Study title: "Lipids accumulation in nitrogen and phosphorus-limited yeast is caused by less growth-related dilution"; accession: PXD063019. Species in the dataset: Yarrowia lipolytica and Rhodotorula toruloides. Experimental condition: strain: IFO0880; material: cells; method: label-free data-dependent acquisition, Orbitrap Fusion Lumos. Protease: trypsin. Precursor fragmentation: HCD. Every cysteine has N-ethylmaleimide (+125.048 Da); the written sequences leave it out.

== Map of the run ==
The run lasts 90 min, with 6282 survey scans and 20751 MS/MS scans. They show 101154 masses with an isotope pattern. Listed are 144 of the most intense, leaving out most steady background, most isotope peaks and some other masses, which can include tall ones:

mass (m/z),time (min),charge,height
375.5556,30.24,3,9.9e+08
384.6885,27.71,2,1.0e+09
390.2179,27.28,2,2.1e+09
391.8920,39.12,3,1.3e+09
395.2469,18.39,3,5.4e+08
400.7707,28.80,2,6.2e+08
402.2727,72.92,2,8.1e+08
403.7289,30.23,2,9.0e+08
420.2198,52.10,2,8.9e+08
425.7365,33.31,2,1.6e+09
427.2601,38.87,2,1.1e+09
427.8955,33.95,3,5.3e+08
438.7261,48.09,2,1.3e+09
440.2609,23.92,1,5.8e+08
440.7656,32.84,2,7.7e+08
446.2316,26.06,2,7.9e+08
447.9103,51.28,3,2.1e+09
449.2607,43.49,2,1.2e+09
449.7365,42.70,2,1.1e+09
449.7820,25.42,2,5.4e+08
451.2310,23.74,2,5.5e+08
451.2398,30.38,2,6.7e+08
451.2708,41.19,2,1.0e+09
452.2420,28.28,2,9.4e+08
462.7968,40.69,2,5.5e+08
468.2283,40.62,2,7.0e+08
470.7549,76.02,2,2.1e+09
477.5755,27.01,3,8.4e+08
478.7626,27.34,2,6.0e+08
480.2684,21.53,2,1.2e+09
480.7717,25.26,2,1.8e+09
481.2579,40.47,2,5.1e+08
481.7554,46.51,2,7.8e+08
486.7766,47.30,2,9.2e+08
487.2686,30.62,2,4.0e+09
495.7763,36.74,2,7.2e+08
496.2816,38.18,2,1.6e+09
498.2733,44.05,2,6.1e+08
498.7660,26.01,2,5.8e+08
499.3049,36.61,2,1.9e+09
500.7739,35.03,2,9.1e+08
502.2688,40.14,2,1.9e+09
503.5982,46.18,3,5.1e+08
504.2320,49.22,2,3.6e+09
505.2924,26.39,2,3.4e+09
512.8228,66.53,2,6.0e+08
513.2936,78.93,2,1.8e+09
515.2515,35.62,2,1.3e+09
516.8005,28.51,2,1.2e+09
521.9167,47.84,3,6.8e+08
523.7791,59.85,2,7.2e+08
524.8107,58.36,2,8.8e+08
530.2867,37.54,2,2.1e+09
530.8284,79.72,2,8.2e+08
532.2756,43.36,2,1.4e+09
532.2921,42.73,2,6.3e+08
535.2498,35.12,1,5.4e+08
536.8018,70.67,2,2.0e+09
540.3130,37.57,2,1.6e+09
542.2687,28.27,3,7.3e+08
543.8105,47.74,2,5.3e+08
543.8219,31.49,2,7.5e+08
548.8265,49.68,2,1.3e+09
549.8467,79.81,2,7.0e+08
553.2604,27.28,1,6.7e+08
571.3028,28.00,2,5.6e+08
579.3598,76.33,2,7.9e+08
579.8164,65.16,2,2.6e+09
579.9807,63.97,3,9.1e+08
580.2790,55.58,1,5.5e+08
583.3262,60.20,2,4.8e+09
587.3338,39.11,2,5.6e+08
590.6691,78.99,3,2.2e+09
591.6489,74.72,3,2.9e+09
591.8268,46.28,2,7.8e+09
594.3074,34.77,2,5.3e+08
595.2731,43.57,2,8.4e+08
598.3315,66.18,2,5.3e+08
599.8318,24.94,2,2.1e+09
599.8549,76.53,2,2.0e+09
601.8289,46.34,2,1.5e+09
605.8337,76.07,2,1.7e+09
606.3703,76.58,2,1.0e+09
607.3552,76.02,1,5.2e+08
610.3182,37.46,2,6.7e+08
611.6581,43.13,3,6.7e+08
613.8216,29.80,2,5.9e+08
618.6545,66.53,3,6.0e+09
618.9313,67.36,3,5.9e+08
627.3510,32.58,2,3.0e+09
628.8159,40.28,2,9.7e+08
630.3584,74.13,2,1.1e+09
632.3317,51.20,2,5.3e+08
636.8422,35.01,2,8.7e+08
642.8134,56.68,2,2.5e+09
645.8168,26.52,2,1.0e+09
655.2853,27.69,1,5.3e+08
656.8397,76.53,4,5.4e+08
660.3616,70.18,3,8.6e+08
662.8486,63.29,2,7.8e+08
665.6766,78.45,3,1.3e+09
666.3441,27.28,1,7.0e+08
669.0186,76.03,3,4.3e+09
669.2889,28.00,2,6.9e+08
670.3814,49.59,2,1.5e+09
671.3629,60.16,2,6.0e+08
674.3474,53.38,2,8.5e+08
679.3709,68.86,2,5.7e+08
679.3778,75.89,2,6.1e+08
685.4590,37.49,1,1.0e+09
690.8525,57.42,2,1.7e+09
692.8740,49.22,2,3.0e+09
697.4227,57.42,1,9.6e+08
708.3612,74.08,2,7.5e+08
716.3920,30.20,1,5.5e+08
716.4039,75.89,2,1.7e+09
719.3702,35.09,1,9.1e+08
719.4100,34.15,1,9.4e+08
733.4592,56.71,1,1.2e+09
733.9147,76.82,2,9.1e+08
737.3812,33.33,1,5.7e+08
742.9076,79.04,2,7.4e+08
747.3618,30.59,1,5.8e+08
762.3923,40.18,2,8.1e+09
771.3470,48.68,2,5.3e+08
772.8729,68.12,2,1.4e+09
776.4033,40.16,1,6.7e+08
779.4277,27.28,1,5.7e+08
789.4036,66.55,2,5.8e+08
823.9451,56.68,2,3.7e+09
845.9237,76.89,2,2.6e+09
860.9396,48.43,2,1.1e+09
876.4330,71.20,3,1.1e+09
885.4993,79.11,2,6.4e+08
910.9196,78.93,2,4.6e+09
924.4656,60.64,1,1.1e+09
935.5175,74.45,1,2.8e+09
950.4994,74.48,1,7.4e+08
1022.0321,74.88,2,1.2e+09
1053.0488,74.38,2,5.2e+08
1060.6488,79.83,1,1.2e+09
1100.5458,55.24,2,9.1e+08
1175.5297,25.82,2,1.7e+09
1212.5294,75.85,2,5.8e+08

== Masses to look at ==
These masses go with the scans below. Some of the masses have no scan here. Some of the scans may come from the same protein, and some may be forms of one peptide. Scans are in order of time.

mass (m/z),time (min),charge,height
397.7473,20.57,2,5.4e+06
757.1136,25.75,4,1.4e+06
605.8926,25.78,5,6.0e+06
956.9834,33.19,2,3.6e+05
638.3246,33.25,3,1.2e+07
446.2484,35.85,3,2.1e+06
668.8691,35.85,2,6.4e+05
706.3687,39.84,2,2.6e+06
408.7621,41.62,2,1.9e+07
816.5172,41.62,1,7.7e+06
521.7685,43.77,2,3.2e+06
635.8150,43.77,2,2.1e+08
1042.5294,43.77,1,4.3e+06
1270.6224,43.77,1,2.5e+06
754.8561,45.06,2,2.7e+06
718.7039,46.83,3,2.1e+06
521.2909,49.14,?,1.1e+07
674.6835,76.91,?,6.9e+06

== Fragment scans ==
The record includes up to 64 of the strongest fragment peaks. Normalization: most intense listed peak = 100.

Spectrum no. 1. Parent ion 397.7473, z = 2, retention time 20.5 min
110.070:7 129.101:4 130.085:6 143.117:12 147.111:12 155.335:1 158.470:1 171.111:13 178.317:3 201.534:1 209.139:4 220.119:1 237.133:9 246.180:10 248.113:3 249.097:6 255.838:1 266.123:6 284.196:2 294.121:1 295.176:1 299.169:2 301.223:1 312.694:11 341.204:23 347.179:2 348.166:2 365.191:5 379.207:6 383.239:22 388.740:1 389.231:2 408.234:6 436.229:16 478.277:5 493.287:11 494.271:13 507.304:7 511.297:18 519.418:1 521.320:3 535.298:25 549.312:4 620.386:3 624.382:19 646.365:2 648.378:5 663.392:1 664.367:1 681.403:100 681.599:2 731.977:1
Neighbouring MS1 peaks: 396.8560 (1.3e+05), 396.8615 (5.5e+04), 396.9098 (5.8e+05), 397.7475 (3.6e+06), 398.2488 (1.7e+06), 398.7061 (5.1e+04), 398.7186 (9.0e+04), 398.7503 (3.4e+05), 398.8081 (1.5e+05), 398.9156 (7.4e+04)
Match: LGIQHVK
How sure: 98%
From: Vesicular-fusion protein SEC18 (FGENESH: predicted gene_17.193, A0A0K3CPB9)
Ions assigned:
110.070	imm(H)
129.101	y1-18
130.085	y1-17
143.117	a2
147.111	y1
171.111	b2
209.139	int. HV-28
237.133	int. HV
246.180	y2
266.123	int. QH
284.196	b3
299.169	int. GIQ
312.694	y5^2
341.204	y6^2
365.191	int. QHV
379.207	int. IQH
383.239	y3
388.740	precursor-18^2
389.231	precursor-17^2
436.229	int. GIQH
478.277	int. IQHV
493.287	y4-18
494.271	y4-17
511.297	y4
521.320	a5
549.312	b5
620.386	a6
624.382	y5
648.378	b6
664.367	y6-17
681.403	y6

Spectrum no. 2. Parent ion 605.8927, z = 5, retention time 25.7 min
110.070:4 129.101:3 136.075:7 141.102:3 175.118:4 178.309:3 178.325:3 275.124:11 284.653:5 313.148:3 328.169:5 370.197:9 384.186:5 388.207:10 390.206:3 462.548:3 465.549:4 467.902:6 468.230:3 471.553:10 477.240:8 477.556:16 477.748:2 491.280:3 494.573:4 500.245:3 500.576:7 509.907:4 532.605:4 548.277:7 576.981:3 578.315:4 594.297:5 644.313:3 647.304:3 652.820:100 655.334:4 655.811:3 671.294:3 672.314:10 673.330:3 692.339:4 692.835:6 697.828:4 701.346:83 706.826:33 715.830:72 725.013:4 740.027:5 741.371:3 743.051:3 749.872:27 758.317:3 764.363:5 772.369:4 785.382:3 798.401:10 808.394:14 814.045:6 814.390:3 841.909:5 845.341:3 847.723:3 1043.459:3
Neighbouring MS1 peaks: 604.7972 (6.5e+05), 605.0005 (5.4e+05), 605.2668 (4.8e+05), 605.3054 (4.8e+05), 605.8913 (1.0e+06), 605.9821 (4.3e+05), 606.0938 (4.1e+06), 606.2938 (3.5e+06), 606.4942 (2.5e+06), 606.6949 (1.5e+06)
Match: HHLPTSYQQHNSPPPPQRDPYASSQR
How sure: 99%
From: Vesicular-fusion protein SEC18 (FGENESH: predicted gene_17.193, A0A0K3CPB9)
Ions assigned:
110.070	imm(H)
136.075	imm(Y)
175.118	y1
275.124	b2
284.653	b5-18^2
328.169	b6-18^2
370.197	b3-18
388.207	b3
390.206	y3
467.902	y12^3
477.240	y4
477.556	b12^3
500.245	y13^3
509.907	b13^3
532.605	y14^3
548.277	y5
594.297	int. PPQRD
644.313	y11-17^2
652.820	y11^2
655.334	b6-18
672.314	b11^2
673.330	b6
692.339	y12-18^2
692.835	y12-17^2
701.346	y12^2
706.826	b12-18^2
715.830	b12^2
740.027	b19^3
741.371	y13-17^2
749.872	y13^2
764.363	b13^2
772.369	b20^3
798.401	y14^2
808.394	y7
814.045	y21^3
841.909	y15^2
847.723	y22^3

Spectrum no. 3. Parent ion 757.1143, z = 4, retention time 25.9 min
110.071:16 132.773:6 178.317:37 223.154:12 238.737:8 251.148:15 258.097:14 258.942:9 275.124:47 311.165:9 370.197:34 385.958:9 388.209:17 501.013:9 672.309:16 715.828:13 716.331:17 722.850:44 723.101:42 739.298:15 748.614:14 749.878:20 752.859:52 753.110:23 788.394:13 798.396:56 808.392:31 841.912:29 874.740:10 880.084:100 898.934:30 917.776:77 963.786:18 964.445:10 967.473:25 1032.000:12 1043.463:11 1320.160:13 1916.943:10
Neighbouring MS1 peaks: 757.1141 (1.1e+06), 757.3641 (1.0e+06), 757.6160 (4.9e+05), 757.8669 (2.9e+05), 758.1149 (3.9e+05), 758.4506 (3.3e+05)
The same neutral mass as scan 2, at another charge and at about the same time. Recurring here: scan 2's b2, b3, b11^2, b12^2, y7, y13^2, y14^2 and y15^2.
Match: HHLPTSYQQHNSPPPPQRDPYASSQR
How sure: 90%
From: Vesicular-fusion protein SEC18 (FGENESH: predicted gene_17.193, A0A0K3CPB9)
Ions assigned:
110.071	imm(H)
223.154	int. HL-28
251.148	int. HL
275.124	b2
370.197	b3-18
388.209	b3
672.309	b11^2
715.828	b12^2
716.331	b12^2 13C
722.850	y25^4
723.101	y25^4 13C
749.878	y13^2
752.859	precursor-17^4
753.110	precursor-17^4 13C
798.396	y14^2
808.392	y7
841.912	y15^2
880.084	y23^3
898.934	y16^2
917.776	y24^3
967.473	y17^2

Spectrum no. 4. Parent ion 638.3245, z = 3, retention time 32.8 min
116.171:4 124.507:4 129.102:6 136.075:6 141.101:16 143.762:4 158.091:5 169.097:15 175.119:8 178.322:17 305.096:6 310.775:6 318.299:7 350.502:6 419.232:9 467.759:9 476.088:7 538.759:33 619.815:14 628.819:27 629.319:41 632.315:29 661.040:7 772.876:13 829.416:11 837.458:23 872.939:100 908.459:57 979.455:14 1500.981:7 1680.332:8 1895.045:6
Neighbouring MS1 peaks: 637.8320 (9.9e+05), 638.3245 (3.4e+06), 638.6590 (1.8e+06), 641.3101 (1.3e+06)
Match: PASLSRPQPPSYGGSGGAAR
How sure: 90%
From: Vesicular-fusion protein SEC18 (FGENESH: predicted gene_17.193, A0A0K3CPB9)
Ions assigned:
136.075	imm(Y)
141.101	a2
158.091	y1-17
169.097	b2
175.119	y1
419.232	b8^2
467.759	b9^2
538.759	y12^2
632.315	y8
772.876	y16^2
829.416	y17^2
837.458	b8
872.939	y18^2
908.459	y19^2
979.455	y11

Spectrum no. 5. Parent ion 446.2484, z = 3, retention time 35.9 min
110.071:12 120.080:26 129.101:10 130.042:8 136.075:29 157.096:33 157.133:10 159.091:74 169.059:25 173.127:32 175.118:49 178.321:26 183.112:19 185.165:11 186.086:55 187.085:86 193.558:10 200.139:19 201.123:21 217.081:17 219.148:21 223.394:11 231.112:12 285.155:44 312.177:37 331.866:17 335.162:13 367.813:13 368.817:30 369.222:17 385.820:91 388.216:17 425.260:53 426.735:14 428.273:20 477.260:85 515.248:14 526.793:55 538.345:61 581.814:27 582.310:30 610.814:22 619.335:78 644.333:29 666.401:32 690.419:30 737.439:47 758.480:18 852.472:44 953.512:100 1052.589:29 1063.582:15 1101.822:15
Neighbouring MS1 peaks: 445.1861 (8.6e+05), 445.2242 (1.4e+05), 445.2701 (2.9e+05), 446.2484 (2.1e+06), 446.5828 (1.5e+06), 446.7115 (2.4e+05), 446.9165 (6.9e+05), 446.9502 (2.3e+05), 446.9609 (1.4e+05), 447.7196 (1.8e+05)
Match: VGQVTDAQIIHR
How sure: 99%
From: FGENESH: predicted gene_12.179 protein (FGENESH: predicted gene_12.179, A0A0K3CMF4)
Ions assigned:
110.071	imm(H)
129.101	a2
157.096	b2
173.127	int. VT-28
175.118	y1
183.112	int. VT-18
186.086	int. GQ
201.123	int. VT
217.081	int. TD
285.155	b3
312.177	y2
369.222	y6^2
425.260	y3
426.735	y7^2
477.260	y8^2
526.793	y9^2
538.345	y4
581.814	b11^2
582.310	y10-17^2
610.814	y11-17^2
619.335	y11^2
666.401	y5
737.439	y6
852.472	y7
953.512	y8
1052.589	y9

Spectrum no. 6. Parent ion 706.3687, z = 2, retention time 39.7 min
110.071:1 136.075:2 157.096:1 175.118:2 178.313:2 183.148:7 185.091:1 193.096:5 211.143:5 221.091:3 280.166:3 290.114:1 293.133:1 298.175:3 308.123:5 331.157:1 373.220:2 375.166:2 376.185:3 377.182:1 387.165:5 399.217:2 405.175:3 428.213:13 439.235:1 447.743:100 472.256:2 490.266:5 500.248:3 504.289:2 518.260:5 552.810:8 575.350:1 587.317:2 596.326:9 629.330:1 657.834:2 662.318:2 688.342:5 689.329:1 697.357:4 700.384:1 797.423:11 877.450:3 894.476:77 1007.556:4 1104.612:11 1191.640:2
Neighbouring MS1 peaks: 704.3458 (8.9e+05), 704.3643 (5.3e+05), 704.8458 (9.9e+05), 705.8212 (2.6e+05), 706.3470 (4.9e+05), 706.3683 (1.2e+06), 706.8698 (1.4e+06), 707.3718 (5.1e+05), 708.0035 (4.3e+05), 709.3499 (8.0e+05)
Match: GYSPLPPAQQPTR
How sure: 99%
From: Vesicular-fusion protein SEC18 (FGENESH: predicted gene_17.193, A0A0K3CPB9)
Ions assigned:
136.075	imm(Y)
157.096	int. SP-28
175.118	y1
183.148	int. PL-28
185.091	int. SP
193.096	a2
211.143	int. PL
221.091	b2
280.166	int. SPL-18
290.114	b3-18
298.175	int. SPL
308.123	b3
373.220	y3
377.182	a4
387.165	b4-18
399.217	y7^2
405.175	b4
447.743	y8^2
490.266	a5
500.248	b5-18
504.289	y9^2
518.260	b5
552.810	y10^2
587.317	y11-18^2
596.326	y11^2
629.330	y5
697.357	precursor-18^2
797.423	y7
877.450	y8-17
894.476	y8
1007.556	y9
1104.612	y10
1191.640	y11

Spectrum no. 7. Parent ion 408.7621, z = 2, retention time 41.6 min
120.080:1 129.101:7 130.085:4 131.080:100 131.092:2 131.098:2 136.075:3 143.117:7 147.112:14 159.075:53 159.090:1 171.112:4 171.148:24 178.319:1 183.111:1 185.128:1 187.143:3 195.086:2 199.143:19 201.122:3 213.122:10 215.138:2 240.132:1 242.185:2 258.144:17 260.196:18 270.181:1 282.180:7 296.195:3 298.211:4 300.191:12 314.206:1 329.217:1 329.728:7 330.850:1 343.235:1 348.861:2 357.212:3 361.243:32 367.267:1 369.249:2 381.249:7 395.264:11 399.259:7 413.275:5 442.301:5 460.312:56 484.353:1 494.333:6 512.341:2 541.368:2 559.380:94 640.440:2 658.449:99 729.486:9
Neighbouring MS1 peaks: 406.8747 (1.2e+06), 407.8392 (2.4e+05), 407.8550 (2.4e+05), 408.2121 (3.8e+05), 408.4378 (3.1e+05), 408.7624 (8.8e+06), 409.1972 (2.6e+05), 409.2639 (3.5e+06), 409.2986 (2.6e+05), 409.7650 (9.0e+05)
Match: SAVVVTLK
How sure: 99%
From: FGENESH: predicted gene_12.179 protein (FGENESH: predicted gene_12.179, A0A0K3CMF4)
Ions assigned:
129.101	y1-18
130.085	y1-17
131.080	a2
143.117	int. AV-28
147.112	y1
159.075	b2
171.112	int. AV
171.148	int. VV-28
183.111	int. VT-18
187.143	int. TL-28
199.143	int. VV
201.122	int. VT
215.138	int. TL
240.132	b3-18
242.185	y2-18
258.144	b3
260.196	y2
270.181	int. AVV
282.180	int. VVT-18
296.195	int. VTL-18
298.211	int. VVV
300.191	int. VVT
314.206	int. VTL
329.217	a4
329.728	y6^2
343.235	y3-18
357.212	b4
361.243	y3
369.249	int. AVVV
399.259	int. VVVT
413.275	int. VVTL
442.301	y4-18
460.312	y4
541.368	y5-18
559.380	y5
640.440	y6-18
658.449	y6
729.486	y7

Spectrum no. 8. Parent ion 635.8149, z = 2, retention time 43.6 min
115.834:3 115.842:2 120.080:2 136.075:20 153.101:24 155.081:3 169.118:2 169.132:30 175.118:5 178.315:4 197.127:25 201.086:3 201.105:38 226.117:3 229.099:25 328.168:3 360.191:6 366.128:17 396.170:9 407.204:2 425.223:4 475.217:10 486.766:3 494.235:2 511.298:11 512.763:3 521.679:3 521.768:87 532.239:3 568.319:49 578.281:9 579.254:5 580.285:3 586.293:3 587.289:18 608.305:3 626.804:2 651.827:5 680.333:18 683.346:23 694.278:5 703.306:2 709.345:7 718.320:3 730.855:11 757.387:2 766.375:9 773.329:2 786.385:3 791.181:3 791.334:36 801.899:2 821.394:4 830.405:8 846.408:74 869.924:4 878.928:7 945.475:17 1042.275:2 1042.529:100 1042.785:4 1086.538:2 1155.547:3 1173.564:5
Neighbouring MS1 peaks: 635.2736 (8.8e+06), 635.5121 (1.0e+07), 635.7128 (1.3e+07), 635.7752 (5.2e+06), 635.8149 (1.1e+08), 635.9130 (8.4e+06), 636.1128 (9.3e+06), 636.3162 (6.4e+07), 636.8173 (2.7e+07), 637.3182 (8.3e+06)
Match: PMPVYDGPPAAR
How sure: 99%
From: FGENESH: predicted gene_12.179 protein (FGENESH: predicted gene_12.179, A0A0K3CMF4)
Ions assigned:
136.075	imm(Y)
155.081	int. GP
169.132	int. PV-28
175.118	y1
197.127	int. PV
201.105	a2
229.099	b2
328.168	int. MPV
360.191	int. PVY
425.223	b4
475.217	int. PVYD
511.298	y5
512.763	y10-18^2
521.768	y10^2
532.239	int. PVYDG
568.319	y6
578.281	y11-18^2
587.289	y11^2
626.804	precursor-18^2
683.346	y7
703.306	b6
846.408	y8
945.475	y9
1042.529	y10
1173.564	y11

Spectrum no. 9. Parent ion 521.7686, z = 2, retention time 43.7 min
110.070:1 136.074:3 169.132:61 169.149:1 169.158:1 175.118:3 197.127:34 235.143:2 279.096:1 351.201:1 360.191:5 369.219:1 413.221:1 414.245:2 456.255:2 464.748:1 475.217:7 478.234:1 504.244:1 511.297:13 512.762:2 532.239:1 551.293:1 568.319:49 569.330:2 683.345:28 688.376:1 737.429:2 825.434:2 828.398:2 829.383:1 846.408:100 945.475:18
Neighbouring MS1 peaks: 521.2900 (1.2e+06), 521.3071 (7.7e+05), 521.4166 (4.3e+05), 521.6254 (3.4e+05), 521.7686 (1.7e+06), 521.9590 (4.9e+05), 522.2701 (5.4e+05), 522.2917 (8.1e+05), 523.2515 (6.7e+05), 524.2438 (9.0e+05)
Compared with scan 8, the neutral mass is about 228.09 Da lighter. The two peak together, so the shorter may have broken off the longer in the ion source. Recurring here: that scan's y1, y5, y6, y7, y8 and y9. Moved by the same mass: that scan's b4 to 197.127 (b2 here), b6 to 475.217 (b4 here).
Match: PVYDGPPAAR
How sure: 99%
From: FGENESH: predicted gene_12.179 protein (FGENESH: predicted gene_12.179, A0A0K3CMF4)
Ions assigned:
136.074	imm(Y)
169.132	a2
175.118	y1
197.127	b2
279.096	int. YD
360.191	b3
414.245	y4
475.217	b4
504.244	a5
511.297	y5
512.762	precursor-18^2
532.239	b5
551.293	y6-17
568.319	y6
683.345	y7
828.398	y8-18
829.383	y8-17
846.408	y8
945.475	y9

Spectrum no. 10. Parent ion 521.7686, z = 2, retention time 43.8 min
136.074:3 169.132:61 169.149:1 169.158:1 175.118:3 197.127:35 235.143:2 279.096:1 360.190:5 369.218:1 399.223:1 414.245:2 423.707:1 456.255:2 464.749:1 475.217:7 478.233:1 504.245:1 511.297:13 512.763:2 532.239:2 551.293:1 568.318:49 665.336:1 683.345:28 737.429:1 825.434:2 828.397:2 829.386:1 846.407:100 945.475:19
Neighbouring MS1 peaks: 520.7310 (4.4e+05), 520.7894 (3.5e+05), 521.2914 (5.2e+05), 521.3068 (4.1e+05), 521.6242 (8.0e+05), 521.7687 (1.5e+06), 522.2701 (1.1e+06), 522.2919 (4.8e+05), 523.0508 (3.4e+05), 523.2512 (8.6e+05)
The same precursor as scan 9 and at about the same time. Shared peaks include that scan's b5, y1, y4, y5, y6, y7, y8 and y9.
Match: PVYDGPPAAR
How sure: 99%
From: FGENESH: predicted gene_12.179 protein (FGENESH: predicted gene_12.179, A0A0K3CMF4)
Ions assigned:
136.074	imm(Y)
169.132	a2
175.118	y1
197.127	b2
279.096	int. YD
360.190	b3
414.245	y4
423.707	y8^2
475.217	b4
504.245	a5
511.297	y5
512.763	precursor-18^2
532.239	b5
551.293	y6-17
568.318	y6
665.336	y7-18
683.345	y7
828.397	y8-18
829.386	y8-17
846.407	y8
945.475	y9

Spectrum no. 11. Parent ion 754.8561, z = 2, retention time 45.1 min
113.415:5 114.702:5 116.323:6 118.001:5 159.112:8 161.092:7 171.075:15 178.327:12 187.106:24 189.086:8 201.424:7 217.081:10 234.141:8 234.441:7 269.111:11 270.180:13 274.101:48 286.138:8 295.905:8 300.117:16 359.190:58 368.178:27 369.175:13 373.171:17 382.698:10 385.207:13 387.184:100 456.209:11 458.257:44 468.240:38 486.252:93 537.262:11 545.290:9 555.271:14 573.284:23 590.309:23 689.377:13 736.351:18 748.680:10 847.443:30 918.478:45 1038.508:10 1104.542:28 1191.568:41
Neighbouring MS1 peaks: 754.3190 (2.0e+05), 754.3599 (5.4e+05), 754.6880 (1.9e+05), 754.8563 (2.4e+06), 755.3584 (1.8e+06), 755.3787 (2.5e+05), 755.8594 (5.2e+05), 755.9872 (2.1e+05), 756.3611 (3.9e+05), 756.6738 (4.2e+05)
Match: TSESDAASAVSQLDK
How sure: 99%
From: FGENESH: predicted gene_12.179 protein (FGENESH: predicted gene_12.179, A0A0K3CMF4)
Ions assigned:
161.092	a2
171.075	b2-18
189.086	b2
274.101	int. SDA
300.117	b3-18
486.252	y4-17
573.284	y5-17
590.309	y5
689.377	y6
847.443	y8
918.478	y9
1104.542	y11
1191.568	y12

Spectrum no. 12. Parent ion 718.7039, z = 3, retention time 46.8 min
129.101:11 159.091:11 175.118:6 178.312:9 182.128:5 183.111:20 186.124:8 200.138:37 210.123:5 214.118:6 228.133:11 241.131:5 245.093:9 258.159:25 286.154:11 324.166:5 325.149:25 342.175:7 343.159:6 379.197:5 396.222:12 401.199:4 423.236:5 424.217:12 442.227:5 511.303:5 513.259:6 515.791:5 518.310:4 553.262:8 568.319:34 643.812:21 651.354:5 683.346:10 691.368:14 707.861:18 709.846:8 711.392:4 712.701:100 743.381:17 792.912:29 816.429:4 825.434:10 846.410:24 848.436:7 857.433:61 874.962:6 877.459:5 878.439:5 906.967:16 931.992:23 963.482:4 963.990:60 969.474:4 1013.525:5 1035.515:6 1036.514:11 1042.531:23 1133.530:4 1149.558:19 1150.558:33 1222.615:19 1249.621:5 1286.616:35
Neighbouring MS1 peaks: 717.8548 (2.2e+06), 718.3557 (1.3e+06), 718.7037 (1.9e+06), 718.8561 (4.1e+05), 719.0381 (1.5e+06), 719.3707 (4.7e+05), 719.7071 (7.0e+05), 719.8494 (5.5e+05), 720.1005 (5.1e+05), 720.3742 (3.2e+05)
Compared with scan 8, this peptide measures about 883.47 Da heavier. Recurring here: scan 8's y1, y5, y6, y7, y8 and y10.
Match: QVNVEVAKPM[Oxidation]PVYDGPPAAR
How sure: 99%
From: FGENESH: predicted gene_12.179 protein (FGENESH: predicted gene_12.179, A0A0K3CMF4)
Ions assigned:
175.118	y1
186.124	int. VN-28
200.138	a2
210.123	b2-18
214.118	int. VN
228.133	b2
245.093	int. PM[Oxidation]
324.166	b3-18
325.149	b3-17
342.175	b3
343.159	int. NVE
423.236	b4-18
424.217	b4-17
442.227	int. VNVE
511.303	y5
513.259	y10-17^2
553.262	b5-17
568.319	y6
643.812	y12^2
683.346	y7
707.861	y13^2
712.701	precursor-18^3
743.381	y14^2
792.912	y15^2
825.434	y16-64^2
846.410	y8
848.436	y16-18^2
857.433	y16^2
906.967	y17^2
931.992	y18-64^2
963.990	y18^2
1013.525	y19^2
1042.531	y10
1222.615	y12-64
1286.616	y12

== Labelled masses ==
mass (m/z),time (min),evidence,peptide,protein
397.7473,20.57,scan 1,LGIQHVK,Vesicular-fusion protein SEC18 (A0A0K3CPB9)
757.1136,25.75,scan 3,HHLPTSYQQHNSPPPPQRDPYASSQR,Vesicular-fusion protein SEC18 (A0A0K3CPB9)
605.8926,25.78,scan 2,HHLPTSYQQHNSPPPPQRDPYASSQR,Vesicular-fusion protein SEC18 (A0A0K3CPB9)
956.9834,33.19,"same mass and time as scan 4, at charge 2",PASLSRPQPPSYGGSGGAAR,Vesicular-fusion protein SEC18 (A0A0K3CPB9)
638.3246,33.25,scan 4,PASLSRPQPPSYGGSGGAAR,Vesicular-fusion protein SEC18 (A0A0K3CPB9)
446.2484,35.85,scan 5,VGQVTDAQIIHR,FGENESH: predicted gene_12.179 protein (A0A0K3CMF4)
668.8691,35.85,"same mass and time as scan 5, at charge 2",VGQVTDAQIIHR,FGENESH: predicted gene_12.179 protein (A0A0K3CMF4)
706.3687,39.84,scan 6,GYSPLPPAQQPTR,Vesicular-fusion protein SEC18 (A0A0K3CPB9)
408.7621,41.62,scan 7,SAVVVTLK,FGENESH: predicted gene_12.179 protein (A0A0K3CMF4)
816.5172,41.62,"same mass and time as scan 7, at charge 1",SAVVVTLK,FGENESH: predicted gene_12.179 protein (A0A0K3CMF4)
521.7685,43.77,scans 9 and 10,PVYDGPPAAR,FGENESH: predicted gene_12.179 protein (A0A0K3CMF4)
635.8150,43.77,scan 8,PMPVYDGPPAAR,FGENESH: predicted gene_12.179 protein (A0A0K3CMF4)
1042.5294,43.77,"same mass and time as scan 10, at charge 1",PVYDGPPAAR,FGENESH: predicted gene_12.179 protein (A0A0K3CMF4)
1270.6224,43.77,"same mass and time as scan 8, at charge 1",PMPVYDGPPAAR,FGENESH: predicted gene_12.179 protein (A0A0K3CMF4)
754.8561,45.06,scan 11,TSESDAASAVSQLDK,FGENESH: predicted gene_12.179 protein (A0A0K3CMF4)
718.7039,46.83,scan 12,QVNVEVAKPM[Oxidation]PVYDGPPAAR,FGENESH: predicted gene_12.179 protein (A0A0K3CMF4)
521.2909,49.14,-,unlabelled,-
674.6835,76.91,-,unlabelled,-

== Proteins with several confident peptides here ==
- Scans 1, 2, 3, 4 and 6: 4 peptides of Vesicular-fusion protein SEC18 (FGENESH: predicted gene_17.193, A0A0K3CPB9). These scans cover residues 19-57, 60-79 and 317-323 of its 821 residues.
- Scans 5, 7, 8, 9, 10, 11 and 12: 6 peptides of FGENESH: predicted gene_12.179 protein (FGENESH: predicted gene_12.179, A0A0K3CMF4). These scans cover residues 59-70, 83-97, 104-123 and 292-299 of its 390 residues.